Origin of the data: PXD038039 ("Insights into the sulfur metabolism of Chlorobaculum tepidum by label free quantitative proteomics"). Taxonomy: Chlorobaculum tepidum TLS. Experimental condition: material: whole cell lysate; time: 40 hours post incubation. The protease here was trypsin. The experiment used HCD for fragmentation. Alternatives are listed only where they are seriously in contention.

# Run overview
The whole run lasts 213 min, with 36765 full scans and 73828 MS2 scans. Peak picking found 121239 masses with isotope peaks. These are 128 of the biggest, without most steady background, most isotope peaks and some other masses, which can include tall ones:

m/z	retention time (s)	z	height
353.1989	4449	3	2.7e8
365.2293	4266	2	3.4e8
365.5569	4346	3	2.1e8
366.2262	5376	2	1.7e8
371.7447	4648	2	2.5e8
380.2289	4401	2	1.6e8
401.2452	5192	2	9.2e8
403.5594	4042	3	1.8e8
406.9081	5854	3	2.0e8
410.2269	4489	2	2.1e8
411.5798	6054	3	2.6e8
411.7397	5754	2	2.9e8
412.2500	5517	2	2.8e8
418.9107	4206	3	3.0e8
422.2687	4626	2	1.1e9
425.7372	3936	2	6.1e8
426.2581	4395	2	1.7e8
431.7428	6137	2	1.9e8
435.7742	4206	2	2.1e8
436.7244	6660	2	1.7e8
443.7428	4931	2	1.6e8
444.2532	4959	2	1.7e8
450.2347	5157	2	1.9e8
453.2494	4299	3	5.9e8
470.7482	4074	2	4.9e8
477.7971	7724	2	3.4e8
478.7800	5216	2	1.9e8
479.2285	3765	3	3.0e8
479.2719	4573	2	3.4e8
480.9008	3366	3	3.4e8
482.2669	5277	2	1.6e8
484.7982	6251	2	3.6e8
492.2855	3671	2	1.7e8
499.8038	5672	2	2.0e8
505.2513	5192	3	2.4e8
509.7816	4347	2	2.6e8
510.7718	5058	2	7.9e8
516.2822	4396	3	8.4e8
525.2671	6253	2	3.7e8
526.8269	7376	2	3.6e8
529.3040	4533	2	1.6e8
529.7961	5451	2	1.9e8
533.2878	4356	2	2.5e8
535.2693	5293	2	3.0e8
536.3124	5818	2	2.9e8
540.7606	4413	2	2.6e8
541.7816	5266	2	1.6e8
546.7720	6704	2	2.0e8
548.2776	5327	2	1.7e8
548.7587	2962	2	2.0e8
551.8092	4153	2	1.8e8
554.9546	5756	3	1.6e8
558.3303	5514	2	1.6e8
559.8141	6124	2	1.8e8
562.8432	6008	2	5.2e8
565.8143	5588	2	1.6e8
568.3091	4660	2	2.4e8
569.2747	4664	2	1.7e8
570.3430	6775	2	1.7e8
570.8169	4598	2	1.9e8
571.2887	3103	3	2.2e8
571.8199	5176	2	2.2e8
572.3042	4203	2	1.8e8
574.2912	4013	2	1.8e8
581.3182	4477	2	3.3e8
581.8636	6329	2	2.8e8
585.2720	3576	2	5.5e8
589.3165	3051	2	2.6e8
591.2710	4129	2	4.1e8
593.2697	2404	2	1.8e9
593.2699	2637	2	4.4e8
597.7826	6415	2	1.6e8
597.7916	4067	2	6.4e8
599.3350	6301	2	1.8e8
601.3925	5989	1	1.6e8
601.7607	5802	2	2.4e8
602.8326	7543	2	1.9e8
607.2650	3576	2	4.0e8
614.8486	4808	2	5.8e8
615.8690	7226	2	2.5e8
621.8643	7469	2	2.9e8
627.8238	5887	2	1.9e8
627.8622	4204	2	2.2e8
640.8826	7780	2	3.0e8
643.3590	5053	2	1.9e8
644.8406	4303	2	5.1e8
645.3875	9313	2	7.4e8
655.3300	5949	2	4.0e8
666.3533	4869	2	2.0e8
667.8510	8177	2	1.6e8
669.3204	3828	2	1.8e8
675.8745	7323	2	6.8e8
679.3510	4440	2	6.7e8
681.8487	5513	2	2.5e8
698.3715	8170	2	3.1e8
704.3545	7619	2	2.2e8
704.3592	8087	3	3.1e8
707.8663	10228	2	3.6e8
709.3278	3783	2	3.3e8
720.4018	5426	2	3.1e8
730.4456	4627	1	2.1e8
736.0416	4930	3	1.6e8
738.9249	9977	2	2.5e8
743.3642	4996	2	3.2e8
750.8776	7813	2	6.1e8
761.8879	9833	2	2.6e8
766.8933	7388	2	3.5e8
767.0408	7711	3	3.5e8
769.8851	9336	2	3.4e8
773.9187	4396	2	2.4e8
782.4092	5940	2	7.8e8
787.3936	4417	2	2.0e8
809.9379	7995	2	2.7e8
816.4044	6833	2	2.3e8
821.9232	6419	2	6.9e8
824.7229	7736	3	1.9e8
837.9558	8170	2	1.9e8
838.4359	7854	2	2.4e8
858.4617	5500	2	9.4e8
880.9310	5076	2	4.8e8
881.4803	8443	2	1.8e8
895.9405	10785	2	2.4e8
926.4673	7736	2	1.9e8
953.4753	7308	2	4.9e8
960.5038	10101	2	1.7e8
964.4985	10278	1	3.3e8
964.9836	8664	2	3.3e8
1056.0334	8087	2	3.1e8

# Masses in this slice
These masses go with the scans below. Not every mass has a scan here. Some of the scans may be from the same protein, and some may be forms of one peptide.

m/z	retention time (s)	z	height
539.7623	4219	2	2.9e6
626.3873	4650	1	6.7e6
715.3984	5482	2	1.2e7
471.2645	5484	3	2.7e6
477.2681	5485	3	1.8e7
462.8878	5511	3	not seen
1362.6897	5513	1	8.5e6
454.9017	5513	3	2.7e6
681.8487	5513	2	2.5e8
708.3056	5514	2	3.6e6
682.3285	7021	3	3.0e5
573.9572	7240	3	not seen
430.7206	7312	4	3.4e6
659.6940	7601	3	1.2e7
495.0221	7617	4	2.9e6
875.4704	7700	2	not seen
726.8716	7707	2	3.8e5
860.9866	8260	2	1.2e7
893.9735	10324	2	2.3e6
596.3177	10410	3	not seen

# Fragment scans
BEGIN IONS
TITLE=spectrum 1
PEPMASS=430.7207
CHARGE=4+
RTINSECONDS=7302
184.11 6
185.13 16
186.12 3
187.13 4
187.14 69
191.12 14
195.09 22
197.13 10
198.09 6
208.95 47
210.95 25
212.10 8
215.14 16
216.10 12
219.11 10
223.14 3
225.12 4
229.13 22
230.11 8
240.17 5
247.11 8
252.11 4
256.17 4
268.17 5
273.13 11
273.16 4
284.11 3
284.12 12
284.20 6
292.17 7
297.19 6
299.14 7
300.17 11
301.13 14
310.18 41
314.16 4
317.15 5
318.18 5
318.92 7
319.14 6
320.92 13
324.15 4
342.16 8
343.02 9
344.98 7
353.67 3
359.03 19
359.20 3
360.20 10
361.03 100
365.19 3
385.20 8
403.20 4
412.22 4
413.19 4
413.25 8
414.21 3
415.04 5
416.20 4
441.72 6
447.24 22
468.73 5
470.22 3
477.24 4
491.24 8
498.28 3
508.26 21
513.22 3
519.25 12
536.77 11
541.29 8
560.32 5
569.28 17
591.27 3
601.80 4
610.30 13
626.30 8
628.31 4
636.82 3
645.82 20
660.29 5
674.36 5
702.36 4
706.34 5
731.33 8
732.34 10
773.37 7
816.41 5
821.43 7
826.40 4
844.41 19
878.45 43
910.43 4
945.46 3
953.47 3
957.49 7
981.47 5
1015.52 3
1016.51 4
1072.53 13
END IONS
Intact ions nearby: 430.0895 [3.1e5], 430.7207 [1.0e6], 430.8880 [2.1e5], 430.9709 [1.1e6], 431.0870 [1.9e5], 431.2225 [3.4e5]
Putative IDs: {"SGATLAFGHGFNIHYK": "very high"}
Source protein: Ketol-acid reductoisomerase (NADP(+)) (ilvC, Q8KER7)
Peak identities:
310.18  y(2)
447.24  y(3)
560.32  y(4)
674.36  y(5)
821.43  y(6)
878.45  y(7)
1015.52  y(8)
508.26  y(8)++
1072.53  y(9)
536.77  y(9)++
610.30  y(10)++
645.82  y(11)++
702.36  y(12)++
216.10  b(3)
317.15  b(4)
292.17  y(2)-H2O
601.80  y(10)-NH3++
198.09  b(3)-H2O
299.14  b(4)-H2O
412.22  b(5)-H2O
212.10  int GAT-H2O
230.11  int GAT
252.11  int GHG
319.14  int GFN
342.16  int FGH
365.19  int NIH
413.19  int AFGH
414.21  int IHY

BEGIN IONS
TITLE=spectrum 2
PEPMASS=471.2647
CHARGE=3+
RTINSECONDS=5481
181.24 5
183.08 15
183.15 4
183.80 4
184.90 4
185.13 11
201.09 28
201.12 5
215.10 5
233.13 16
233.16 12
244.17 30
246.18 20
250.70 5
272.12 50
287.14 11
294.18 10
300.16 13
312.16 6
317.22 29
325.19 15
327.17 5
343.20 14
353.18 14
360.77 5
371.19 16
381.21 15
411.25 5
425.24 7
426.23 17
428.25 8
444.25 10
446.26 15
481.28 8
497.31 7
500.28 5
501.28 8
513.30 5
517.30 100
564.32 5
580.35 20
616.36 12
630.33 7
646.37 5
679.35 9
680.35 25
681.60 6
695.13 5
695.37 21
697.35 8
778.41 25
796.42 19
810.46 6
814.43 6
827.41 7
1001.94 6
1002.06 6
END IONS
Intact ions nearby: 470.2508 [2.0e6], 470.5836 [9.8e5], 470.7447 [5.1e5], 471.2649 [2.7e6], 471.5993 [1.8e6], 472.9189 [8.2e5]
Putative IDs: unknown

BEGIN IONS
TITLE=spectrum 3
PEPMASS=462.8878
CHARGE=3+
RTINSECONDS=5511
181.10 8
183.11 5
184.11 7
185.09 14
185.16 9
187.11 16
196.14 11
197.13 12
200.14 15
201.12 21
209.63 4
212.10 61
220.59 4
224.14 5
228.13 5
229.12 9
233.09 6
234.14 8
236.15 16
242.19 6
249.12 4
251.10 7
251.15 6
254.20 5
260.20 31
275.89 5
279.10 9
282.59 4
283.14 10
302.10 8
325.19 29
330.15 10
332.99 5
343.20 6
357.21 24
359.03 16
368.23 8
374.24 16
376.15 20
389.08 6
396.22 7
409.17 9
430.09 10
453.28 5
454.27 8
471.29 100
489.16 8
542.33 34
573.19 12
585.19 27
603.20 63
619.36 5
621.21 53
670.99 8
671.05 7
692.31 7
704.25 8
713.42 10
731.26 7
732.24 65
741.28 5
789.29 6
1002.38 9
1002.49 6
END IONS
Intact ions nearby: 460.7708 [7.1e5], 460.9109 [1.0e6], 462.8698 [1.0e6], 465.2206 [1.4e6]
Putative IDs: {"SVYDNEIAPNLK with an aluminium ion in place of three protons (+23.958 Da) (unlocalised)": "high"}
Source protein: Ketol-acid reductoisomerase (NADP(+)) (ilvC, Q8KER7)
Peak identities:
260.20  y(2)
374.24  y(3)
471.29  y(4)
236.15  y(4)++
542.33  y(5)
187.11  b(2)
489.16  b(4)
603.20  b(5)
732.24  b(6)
242.19  y(2)-H2O
357.21  y(3)-NH3
454.27  y(4)-NH3
585.19  b(5)-H2O
704.25  a(6)
184.11  int PN-CO
200.14  int NL-CO
212.10  int PN
228.13  int NL
283.14  int APN
325.19  int PNL
396.22  int IAPN

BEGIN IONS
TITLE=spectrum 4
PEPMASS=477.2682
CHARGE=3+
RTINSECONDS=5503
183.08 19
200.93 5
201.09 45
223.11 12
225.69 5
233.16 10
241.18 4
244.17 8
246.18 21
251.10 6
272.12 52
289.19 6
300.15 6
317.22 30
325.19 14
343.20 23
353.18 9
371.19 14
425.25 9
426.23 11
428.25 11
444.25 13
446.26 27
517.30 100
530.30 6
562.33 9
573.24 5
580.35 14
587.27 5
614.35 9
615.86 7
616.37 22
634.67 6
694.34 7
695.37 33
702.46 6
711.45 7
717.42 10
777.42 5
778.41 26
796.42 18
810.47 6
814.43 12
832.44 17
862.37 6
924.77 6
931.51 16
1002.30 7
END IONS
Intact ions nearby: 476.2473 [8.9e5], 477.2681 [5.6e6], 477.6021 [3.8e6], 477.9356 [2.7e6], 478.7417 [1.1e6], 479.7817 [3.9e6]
Putative IDs: {"EAGLKVDTVAEAVK": "very high"}
Source protein: Ketol-acid reductoisomerase (NADP(+)) (ilvC, Q8KER7)
Peak identities:
246.18  y(2)
317.22  y(3)
446.26  y(4)
517.30  y(5)
616.37  y(6)
717.42  y(7)
832.44  y(8)
931.51  y(9)
530.30  y(10)++
201.09  b(2)
371.19  b(4)
814.43  b(8)
428.25  y(4)-H2O
183.08  b(2)-H2O
353.18  b(4)-H2O
580.35  b(6)-H2O
695.37  b(7)-H2O
796.42  b(8)-H2O
343.20  a(4)
272.12  int AEA
300.15  int VAE
444.25  int KVDT

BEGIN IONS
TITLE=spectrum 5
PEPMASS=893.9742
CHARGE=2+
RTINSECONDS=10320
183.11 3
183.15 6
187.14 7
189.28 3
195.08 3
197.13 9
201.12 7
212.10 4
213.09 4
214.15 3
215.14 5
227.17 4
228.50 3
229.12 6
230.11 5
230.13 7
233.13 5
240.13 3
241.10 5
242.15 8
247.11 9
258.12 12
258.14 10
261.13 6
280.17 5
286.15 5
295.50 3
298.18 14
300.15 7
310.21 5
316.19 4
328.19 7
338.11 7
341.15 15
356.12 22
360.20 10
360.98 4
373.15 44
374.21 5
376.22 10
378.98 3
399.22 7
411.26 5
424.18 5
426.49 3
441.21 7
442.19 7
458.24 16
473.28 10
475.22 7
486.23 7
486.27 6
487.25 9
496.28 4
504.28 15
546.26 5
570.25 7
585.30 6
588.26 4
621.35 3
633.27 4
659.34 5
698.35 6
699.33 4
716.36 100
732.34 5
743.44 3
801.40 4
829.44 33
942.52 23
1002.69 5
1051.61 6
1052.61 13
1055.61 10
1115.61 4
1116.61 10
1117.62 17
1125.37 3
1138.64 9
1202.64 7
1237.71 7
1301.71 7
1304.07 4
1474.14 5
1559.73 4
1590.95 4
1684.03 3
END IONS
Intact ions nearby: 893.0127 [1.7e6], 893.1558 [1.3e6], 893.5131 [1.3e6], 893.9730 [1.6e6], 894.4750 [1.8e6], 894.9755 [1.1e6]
Putative IDs: {"WADIVM[Oxidation]ILLPDQTQK": "very high"}
Source protein: Ketol-acid reductoisomerase (NADP(+)) (ilvC, Q8KER7)
Peak identities:
376.22  y(3)
504.28  y(4)
716.36  y(6)
829.44  y(7)
942.52  y(8)
1055.61  y(9)
1202.64  y(10)
1301.71  y(11)
258.12  b(2)
373.15  b(3)
486.23  b(4)
585.30  b(5)
732.34  b(6)
258.14  y(2)-NH3
486.27  y(4)-H2O
487.25  y(4)-NH3
698.35  y(6)-H2O
699.33  y(6)-NH3
1138.64  y(10)-CH4SO
1237.71  y(11)-CH4SO
230.13  a(2)
458.24  a(4)
201.12  int DI-CO
212.10  int QT-H2O
213.09  int PD
227.17  int IL
229.12  int DI
230.11  int QT
233.13  int M[Oxidation]I-CO
247.11  int VM[Oxidation]
261.13  int M[Oxidation]I
300.15  int ADI
328.19  int DIV
341.15  int PDQ
360.20  int IVM[Oxidation]
374.21  int M[Oxidation]IL
399.22  int ADIV
442.19  int PDQT
473.28  int IVM[Oxidation]I
475.22  int DIVM[Oxidation]
570.25  int PDQTQ

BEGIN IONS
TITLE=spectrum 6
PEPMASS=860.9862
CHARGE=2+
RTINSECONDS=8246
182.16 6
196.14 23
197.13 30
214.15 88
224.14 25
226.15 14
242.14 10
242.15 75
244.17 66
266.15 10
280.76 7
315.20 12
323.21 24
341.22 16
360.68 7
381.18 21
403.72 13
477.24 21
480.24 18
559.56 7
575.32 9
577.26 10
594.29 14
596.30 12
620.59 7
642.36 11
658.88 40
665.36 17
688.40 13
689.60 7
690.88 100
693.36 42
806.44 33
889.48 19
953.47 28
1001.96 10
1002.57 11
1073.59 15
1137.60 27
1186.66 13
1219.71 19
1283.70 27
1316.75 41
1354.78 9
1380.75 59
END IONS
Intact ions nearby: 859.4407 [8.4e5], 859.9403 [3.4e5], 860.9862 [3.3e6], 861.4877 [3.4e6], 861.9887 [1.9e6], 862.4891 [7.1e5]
Putative IDs: {"QIVPPADVNVIM[Oxidation]IAPK": "very high"}
Source protein: Ketol-acid reductoisomerase (NADP(+)) (ilvC, Q8KER7)
Peak identities:
244.17  y(2)
315.20  y(3)
575.32  y(5)
688.40  y(6)
1186.66  y(11)
1283.70  y(12)
642.36  y(12)++
1380.75  y(13)
690.88  y(13)++
242.15  b(2)
341.22  b(3)
226.15  y(2)-H2O
1219.71  y(12)-CH4SO
1316.75  y(13)-CH4SO
658.88  y(13)-CH4SO++
224.14  b(2)-H2O
323.21  b(3)-H2O
214.15  a(2)
197.13  int VP
266.15  int PPA
381.18  int PPAD
480.24  int PPADV
594.29  int PPADVN
596.30  int PADVNV

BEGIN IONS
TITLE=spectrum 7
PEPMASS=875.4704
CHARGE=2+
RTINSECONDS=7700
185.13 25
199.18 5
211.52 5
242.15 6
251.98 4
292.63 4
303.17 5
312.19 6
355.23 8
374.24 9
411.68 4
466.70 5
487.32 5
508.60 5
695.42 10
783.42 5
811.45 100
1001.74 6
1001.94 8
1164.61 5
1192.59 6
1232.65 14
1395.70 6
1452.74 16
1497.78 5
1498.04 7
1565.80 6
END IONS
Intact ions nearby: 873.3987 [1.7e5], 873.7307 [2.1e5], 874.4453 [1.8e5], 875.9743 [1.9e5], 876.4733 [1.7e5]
Putative IDs: {"AILGYGSQGHAHALNLK": "very high"}
Source protein: Ketol-acid reductoisomerase (NADP(+)) (ilvC, Q8KER7)
Peak identities:
374.24  y(3)
487.32  y(4)
695.42  y(6)
1232.65  y(12)
1395.70  y(13)
1452.74  y(14)
1565.80  y(15)
783.42  y(15)++
185.13  b(2)
355.23  b(4)
1192.59  b(12)

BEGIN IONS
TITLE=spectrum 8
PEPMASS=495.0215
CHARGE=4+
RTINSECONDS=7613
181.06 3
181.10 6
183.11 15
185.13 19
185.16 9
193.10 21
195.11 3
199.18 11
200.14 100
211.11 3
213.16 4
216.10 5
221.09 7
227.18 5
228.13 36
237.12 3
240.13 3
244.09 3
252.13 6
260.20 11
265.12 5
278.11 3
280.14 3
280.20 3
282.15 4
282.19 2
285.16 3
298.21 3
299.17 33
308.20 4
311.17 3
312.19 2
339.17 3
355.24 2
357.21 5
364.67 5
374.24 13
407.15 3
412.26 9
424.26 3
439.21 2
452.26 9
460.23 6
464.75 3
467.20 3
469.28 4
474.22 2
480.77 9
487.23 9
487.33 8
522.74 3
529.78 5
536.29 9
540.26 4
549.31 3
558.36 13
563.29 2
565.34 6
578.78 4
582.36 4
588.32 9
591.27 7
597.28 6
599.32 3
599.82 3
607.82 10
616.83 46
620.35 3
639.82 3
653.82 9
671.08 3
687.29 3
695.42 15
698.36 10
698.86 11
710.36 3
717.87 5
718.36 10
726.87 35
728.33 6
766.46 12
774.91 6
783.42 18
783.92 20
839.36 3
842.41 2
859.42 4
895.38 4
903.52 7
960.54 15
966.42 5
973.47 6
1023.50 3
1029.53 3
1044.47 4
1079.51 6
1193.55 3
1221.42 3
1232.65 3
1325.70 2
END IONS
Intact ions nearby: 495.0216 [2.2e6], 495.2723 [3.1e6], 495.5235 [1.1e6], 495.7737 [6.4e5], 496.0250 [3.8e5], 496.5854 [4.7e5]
Compared with scan 7, this peptide measures about 227.13 Da heavier. The peaks in common include that scan's y(3), y(4), y(6), y(12) and y(15)++. Shifted by that mass: scan 7's b(2) to 412.26 (b(4) here), b(4) to 582.36 (b(6) here).
Putative IDs: {"NIAILGYGSQGHAHALNLK": "very high"}
Source protein: Ketol-acid reductoisomerase (NADP(+)) (ilvC, Q8KER7)
Peak identities:
260.20  y(2)
374.24  y(3)
487.33  y(4)
558.36  y(5)
695.42  y(6)
766.46  y(7)
903.52  y(8)
452.26  y(8)++
960.54  y(9)
480.77  y(9)++
588.32  y(11)++
1232.65  y(12)
616.83  y(12)++
698.36  y(13)++
726.87  y(14)++
783.42  y(15)++
228.13  b(2)
299.17  b(3)
412.26  b(4)
582.36  b(6)
710.36  b(14)++
357.21  y(3)-NH3
536.29  y(10)-NH3++
607.82  y(12)-H2O++
717.87  y(14)-H2O++
718.36  y(14)-NH3++
211.11  b(2)-NH3
282.15  b(3)-NH3
565.34  b(6)-NH3
200.14  a(2)
185.13  int IA
193.10  int GY-CO
199.18  int IL-CO
216.10  int SQ
221.09  int GY
227.18  int IL
278.11  int GYG
280.14  int AHA
298.21  int IAI
355.24  int AILG
698.86  y(13)++ isotope
783.92  y(15)++ isotope

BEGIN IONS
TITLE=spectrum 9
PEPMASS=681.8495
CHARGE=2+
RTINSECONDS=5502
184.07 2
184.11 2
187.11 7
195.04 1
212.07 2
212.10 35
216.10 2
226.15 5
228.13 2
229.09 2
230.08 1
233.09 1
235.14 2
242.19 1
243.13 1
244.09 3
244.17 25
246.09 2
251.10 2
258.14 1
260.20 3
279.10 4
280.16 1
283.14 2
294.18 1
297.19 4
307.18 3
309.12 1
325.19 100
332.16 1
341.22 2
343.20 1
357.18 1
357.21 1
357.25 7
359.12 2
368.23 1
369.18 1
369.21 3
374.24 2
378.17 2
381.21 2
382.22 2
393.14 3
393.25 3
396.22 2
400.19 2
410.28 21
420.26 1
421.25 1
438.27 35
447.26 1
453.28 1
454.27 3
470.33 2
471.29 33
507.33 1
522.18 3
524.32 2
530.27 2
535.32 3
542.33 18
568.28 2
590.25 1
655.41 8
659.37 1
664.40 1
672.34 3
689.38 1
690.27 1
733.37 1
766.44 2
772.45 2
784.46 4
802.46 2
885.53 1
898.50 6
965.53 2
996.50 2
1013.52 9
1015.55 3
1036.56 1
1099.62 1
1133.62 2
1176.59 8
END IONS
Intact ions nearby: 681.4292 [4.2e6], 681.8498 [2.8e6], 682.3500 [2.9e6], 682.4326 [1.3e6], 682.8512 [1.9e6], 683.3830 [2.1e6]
Compared with scan 3, this peptide measures about 23.96 Da lighter. Shared peaks include that scan's b(2), y(2), y(3), y(4) and y(5).
Putative IDs: {"SVYDNEIAPNLK": "very high"}
Source protein: Ketol-acid reductoisomerase (NADP(+)) (ilvC, Q8KER7)
Peak identities:
260.20  y(2)
374.24  y(3)
471.29  y(4)
542.33  y(5)
655.41  y(6)
784.46  y(7)
898.50  y(8)
1013.52  y(9)
1176.59  y(10)
187.11  b(2)
242.19  y(2)-H2O
357.21  y(3)-NH3
453.28  y(4)-H2O
454.27  y(4)-NH3
766.44  y(7)-H2O
996.50  y(9)-NH3
332.16  b(3)-H2O
690.27  b(6)-H2O
283.14  int APN
325.19  int PNL
357.18  int NEI
359.12  int DNE
378.17  int VYD
393.14  int YDN
396.22  int IAPN
522.18  int YDNE

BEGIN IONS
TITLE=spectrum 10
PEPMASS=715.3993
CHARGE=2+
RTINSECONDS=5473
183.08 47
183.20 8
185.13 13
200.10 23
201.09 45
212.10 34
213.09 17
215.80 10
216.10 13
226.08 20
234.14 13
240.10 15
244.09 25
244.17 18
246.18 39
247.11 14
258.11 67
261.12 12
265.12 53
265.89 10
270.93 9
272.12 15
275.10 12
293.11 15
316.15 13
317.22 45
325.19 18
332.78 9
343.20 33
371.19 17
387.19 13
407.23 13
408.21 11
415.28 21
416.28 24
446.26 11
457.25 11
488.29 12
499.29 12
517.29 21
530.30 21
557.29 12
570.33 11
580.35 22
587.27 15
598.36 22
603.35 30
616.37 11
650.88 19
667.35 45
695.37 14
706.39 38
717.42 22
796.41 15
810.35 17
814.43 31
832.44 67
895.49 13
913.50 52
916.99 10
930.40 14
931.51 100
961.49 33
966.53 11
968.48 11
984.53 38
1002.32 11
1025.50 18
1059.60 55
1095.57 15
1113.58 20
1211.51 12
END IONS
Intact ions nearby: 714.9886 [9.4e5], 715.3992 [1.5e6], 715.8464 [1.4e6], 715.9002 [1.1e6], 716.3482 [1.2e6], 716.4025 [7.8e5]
Same neutral mass as scan 4, in a different charge state. Shared peaks include that scan's y(3), y(4), y(5), y(6), y(7), y(8), y(9) and y(10)++.
Putative IDs: {"EAGLKVDTVAEAVK": "very high"}
Source protein: Ketol-acid reductoisomerase (NADP(+)) (ilvC, Q8KER7)
Peak identities:
246.18  y(2)
317.22  y(3)
446.26  y(4)
517.29  y(5)
616.37  y(6)
717.42  y(7)
832.44  y(8)
931.51  y(9)
1059.60  y(10)
530.30  y(10)++
650.88  y(13)++
201.09  b(2)
258.11  b(3)
371.19  b(4)
499.29  b(5)
598.36  b(6)
814.43  b(8)
913.50  b(9)
457.25  b(9)++
984.53  b(10)
1113.58  b(11)
557.29  b(11)++
408.21  y(8)-NH3++
183.08  b(2)-H2O
240.10  b(3)-H2O
580.35  b(6)-H2O
695.37  b(7)-H2O
796.41  b(8)-H2O
895.49  b(9)-H2O
966.53  b(10)-H2O
1095.57  b(11)-H2O
343.20  a(4)
706.39  prec-H2O++
272.12  int AEA
316.15  int VDT
387.19  int DTVA
Looks chimeric with: EYIGATEPYLM[Oxidation]K, 2+, precursor 715.85. Ions: b(2) 293.11, y(3) 407.23, y(5) 667.35, y(8) 968.48, y(9) 1025.50

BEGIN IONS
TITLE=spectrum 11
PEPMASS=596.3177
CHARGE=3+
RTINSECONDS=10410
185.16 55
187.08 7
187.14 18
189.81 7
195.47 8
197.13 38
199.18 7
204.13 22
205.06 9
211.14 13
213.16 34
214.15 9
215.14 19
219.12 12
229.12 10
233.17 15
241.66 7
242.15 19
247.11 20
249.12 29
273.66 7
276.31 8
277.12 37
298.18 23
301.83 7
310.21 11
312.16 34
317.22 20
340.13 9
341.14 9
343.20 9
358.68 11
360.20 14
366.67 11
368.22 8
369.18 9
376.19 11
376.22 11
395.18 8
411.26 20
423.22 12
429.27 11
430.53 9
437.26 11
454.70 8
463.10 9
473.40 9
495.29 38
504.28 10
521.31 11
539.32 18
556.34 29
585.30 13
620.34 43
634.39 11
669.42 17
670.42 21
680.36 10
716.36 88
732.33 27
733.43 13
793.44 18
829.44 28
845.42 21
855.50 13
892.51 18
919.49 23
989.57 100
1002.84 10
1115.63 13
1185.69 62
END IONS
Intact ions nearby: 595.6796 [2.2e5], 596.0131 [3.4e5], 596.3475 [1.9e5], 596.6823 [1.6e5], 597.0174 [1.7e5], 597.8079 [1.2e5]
The same neutral mass as scan 5, in a different charge state. Recurring here: scan 5's b(5), b(6), y(3), y(4), y(6) and y(7).
Putative IDs: {"WADIVM[Oxidation]ILLPDQTQK": "very high"}
Source protein: Ketol-acid reductoisomerase (NADP(+)) (ilvC, Q8KER7)
Peak identities:
376.22  y(3)
504.28  y(4)
716.36  y(6)
358.68  y(6)++
829.44  y(7)
585.30  b(5)
732.33  b(6)
845.42  b(7)
Looks chimeric with: LVEFLPVPVIEKFEK, 3+, precursor 596.35. Ions: b(2) 213.16, y(3) 423.22, y(5) 680.36, y(6) 793.44, y(7) 892.51, y(8) 989.57, y(10) 1185.69

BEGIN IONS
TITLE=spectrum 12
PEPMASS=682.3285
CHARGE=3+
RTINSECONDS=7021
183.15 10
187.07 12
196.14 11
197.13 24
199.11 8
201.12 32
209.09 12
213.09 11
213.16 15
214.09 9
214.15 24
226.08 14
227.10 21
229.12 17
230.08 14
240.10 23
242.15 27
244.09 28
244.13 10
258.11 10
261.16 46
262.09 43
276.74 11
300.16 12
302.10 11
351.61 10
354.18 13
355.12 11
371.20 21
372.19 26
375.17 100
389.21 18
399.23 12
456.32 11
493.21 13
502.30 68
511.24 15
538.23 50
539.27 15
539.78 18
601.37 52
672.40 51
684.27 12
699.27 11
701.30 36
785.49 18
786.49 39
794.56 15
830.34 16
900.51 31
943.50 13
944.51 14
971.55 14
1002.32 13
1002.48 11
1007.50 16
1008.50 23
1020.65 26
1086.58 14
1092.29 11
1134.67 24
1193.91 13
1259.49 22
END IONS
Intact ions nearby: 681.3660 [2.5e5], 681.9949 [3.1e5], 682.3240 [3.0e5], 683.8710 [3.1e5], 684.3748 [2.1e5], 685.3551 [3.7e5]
Putative IDs: {"M[Oxidation]NIYYEQDADLAVLQNK isolated at M+1": "very high"}
Source protein: Ketol-acid reductoisomerase (NADP(+)) (ilvC, Q8KER7)
Peak identities:
261.16  y(2)
389.21  y(3)
502.30  y(4)
601.37  y(5)
672.40  y(6)
785.49  y(7)
900.51  y(8)
971.55  y(9)
1086.58  y(10)
262.09  b(2)
375.17  b(3)
538.23  b(4)
701.30  b(5)
830.34  b(6)
1259.49  b(10)
244.13  y(2)-NH3
371.20  y(3)-H2O
372.19  y(3)-NH3
684.27  b(5)-NH3
187.07  int DA
201.12  int DL-CO
213.16  int VL
214.15  int LQ-CO
229.12  int DL
240.10  int EQ-H2O
242.15  int LQ
244.09  int QD
258.11  int EQ
300.16  int ADL
302.10  int DAD
399.23  int DLAV
786.49  y(7) isotope

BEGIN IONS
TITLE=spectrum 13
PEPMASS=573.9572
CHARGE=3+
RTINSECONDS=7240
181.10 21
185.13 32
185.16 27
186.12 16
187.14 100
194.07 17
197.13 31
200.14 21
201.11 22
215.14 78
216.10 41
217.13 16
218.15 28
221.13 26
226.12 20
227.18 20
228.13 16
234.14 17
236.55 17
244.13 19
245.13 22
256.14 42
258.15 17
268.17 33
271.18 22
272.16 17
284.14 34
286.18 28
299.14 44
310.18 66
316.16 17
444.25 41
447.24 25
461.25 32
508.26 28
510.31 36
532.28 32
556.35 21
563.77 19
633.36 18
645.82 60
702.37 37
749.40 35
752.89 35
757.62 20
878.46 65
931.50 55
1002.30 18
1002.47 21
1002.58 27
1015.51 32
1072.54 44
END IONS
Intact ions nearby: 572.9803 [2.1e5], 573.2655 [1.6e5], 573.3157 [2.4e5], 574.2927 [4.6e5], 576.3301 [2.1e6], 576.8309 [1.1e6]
The same neutral mass as scan 1, at another charge. Shared peaks include that scan's y(2), y(3), y(7), y(8), y(8)++, y(9), y(11)++ and y(12)++.
Putative IDs: {"SGATLAFGHGFNIHYK": "very high"}
Source protein: Ketol-acid reductoisomerase (NADP(+)) (ilvC, Q8KER7)
Peak identities:
310.18  y(2)
447.24  y(3)
878.46  y(7)
1015.51  y(8)
508.26  y(8)++
1072.54  y(9)
645.82  y(11)++
702.37  y(12)++
752.89  y(13)++
216.10  b(3)
299.14  b(4)-H2O
268.17  int ATL-H2O
286.18  int ATL

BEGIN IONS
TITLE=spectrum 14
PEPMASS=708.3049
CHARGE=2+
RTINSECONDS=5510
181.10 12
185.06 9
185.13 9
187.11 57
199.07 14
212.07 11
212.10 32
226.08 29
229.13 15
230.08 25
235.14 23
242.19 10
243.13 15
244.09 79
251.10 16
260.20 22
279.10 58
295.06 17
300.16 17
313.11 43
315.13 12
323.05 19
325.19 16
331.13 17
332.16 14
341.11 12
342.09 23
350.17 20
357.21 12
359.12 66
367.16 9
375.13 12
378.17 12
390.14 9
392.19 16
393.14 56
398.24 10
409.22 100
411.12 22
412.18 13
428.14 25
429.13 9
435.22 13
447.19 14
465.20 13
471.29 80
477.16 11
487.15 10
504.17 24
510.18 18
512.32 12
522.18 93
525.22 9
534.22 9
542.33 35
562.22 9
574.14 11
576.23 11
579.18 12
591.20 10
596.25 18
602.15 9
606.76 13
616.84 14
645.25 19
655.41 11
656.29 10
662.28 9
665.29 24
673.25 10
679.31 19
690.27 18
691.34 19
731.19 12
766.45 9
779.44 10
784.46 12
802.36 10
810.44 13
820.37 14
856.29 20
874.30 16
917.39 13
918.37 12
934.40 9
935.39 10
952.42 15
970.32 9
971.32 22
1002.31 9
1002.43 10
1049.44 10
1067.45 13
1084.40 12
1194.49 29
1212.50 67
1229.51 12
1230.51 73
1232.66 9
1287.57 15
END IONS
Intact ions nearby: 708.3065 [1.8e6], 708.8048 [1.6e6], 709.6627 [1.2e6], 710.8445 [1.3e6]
Putative IDs: {"SVYDNEIAPNLK with an iron(III) ion in place of three protons (+52.911 Da) (unlocalised)": "low"}
Source protein: Ketol-acid reductoisomerase (NADP(+)) (ilvC, Q8KER7), if the peptide is right
Peak identities:
260.20  y(2)
471.29  y(4)
542.33  y(5)
655.41  y(6)
784.46  y(7)
1229.51  y(10)
187.11  b(2)
350.17  b(3)
242.19  y(2)-H2O
357.21  y(3)-NH3
766.45  y(7)-H2O
332.16  b(3)-H2O

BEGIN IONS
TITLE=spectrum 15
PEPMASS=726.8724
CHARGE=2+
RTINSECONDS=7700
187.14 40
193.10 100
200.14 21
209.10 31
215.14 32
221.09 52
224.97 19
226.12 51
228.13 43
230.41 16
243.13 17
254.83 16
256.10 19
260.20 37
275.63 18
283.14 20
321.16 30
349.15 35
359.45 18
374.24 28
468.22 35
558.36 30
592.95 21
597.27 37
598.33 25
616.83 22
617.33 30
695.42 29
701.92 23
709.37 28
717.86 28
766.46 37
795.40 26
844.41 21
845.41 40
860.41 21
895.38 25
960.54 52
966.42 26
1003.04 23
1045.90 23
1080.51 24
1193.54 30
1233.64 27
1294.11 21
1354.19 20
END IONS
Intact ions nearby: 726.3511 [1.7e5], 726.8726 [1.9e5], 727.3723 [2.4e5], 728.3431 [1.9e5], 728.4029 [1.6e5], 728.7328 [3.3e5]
Compared with scan 7, the neutral mass is about 297.20 Da lighter. Recurring here: scan 7's y(3) and y(6). Moved by the same mass: that scan's b(12) to 895.38 (b(9) here).
Putative IDs: {"GYGSQGHAHALNLK": "very high"}
Source protein: Ketol-acid reductoisomerase (NADP(+)) (ilvC, Q8KER7)
Peak identities:
260.20  y(2)
374.24  y(3)
558.36  y(5)
695.42  y(6)
766.46  y(7)
960.54  y(9)
616.83  y(12)++
221.09  b(2)
895.38  b(9)
966.42  b(10)
1193.54  b(12)
597.27  b(12)++
193.10  a(2)
717.86  prec-H2O++
617.33  y(12)++ isotope

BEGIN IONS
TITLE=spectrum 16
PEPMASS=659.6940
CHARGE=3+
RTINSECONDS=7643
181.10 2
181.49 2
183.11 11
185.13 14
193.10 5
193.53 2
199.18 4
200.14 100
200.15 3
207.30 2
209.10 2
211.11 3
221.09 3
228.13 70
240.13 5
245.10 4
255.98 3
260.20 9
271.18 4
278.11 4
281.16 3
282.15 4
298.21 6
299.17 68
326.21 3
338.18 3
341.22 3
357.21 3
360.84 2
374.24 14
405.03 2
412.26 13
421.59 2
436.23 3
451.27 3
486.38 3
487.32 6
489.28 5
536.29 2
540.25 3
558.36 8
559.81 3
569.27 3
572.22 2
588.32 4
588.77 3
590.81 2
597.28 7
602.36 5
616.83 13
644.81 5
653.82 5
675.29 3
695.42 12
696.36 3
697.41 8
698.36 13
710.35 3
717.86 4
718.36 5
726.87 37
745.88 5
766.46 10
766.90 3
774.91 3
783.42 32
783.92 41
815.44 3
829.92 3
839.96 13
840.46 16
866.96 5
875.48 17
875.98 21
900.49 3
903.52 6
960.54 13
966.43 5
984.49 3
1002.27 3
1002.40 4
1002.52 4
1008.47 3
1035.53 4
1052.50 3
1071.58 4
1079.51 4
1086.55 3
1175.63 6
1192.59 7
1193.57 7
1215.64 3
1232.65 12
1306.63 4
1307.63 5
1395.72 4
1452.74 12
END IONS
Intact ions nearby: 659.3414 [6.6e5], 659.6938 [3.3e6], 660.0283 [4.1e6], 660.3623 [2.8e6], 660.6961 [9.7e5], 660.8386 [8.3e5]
Same neutral mass as scan 8, at another charge. Recurring here: scan 8's y(8), y(9), y(11)++, y(12), y(12)++, y(13)++, y(14)++ and y(15)++.
Putative IDs: {"NIAILGYGSQGHAHALNLK": "very high"}
Source protein: Ketol-acid reductoisomerase (NADP(+)) (ilvC, Q8KER7)
Peak identities:
260.20  y(2)
374.24  y(3)
487.32  y(4)
558.36  y(5)
695.42  y(6)
766.46  y(7)
903.52  y(8)
960.54  y(9)
1175.63  y(11)
588.32  y(11)++
1232.65  y(12)
616.83  y(12)++
1395.72  y(13)
698.36  y(13)++
1452.74  y(14)
726.87  y(14)++
783.42  y(15)++
839.96  y(16)++
875.48  y(17)++
228.13  b(2)
299.17  b(3)
412.26  b(4)
710.35  b(14)++
745.88  b(15)++
357.21  y(3)-NH3
536.29  y(10)-NH3++
1215.64  y(12)-NH3
717.86  y(14)-H2O++
718.36  y(14)-NH3++
774.91  y(15)-NH3++
866.96  y(17)-NH3++
211.11  b(2)-NH3
281.16  b(3)-H2O
282.15  b(3)-NH3
200.14  a(2)
271.18  a(3)
185.13  int IA
193.10  int GY-CO
209.10  int HA
221.09  int GY
278.11  int GYG
298.21  int IAI
341.22  int LNL
436.23  int HALN
783.92  y(15)++ isotope
840.46  y(16)++ isotope
875.98  y(17)++ isotope

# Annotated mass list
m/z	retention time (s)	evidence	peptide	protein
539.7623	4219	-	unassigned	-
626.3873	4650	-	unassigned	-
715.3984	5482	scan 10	EAGLKVDTVAEAVK	ilvC
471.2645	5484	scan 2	unassigned	-
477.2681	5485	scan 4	EAGLKVDTVAEAVK	ilvC
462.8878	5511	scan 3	SVYDNEIAPNLK + an aluminium ion in place of three protons (+23.958 Da) (site open)	ilvC
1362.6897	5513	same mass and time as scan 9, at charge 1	SVYDNEIAPNLK	ilvC
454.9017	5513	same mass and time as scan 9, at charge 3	SVYDNEIAPNLK	ilvC
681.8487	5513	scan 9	SVYDNEIAPNLK	ilvC
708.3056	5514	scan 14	SVYDNEIAPNLK with an iron(III) ion in place of three protons (+52.911 Da); the site is not settled (only a guess)	ilvC, if the peptide is right
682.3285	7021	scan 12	M[Oxidation]NIYYEQDADLAVLQNK isolated at M+1	ilvC
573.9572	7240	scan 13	SGATLAFGHGFNIHYK	ilvC
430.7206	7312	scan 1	SGATLAFGHGFNIHYK	ilvC
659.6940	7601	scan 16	NIAILGYGSQGHAHALNLK	ilvC
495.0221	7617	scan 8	NIAILGYGSQGHAHALNLK	ilvC
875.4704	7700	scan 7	AILGYGSQGHAHALNLK	ilvC
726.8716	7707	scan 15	GYGSQGHAHALNLK	ilvC
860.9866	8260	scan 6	QIVPPADVNVIM[Oxidation]IAPK	ilvC
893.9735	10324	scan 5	WADIVM[Oxidation]ILLPDQTQK	ilvC
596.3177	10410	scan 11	WADIVM[Oxidation]ILLPDQTQK	ilvC

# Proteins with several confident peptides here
- Scans 1, 3, 4, 5, 6, 7, 8, 9, 10, 11, 12, 13, 15 and 16: 9 peptides of Ketol-acid reductoisomerase (NADP(+)) (ilvC, Q8KER7). These scans cover residues 1-36 and 58-130 of its 330 residues. Scan 14 may belong here too.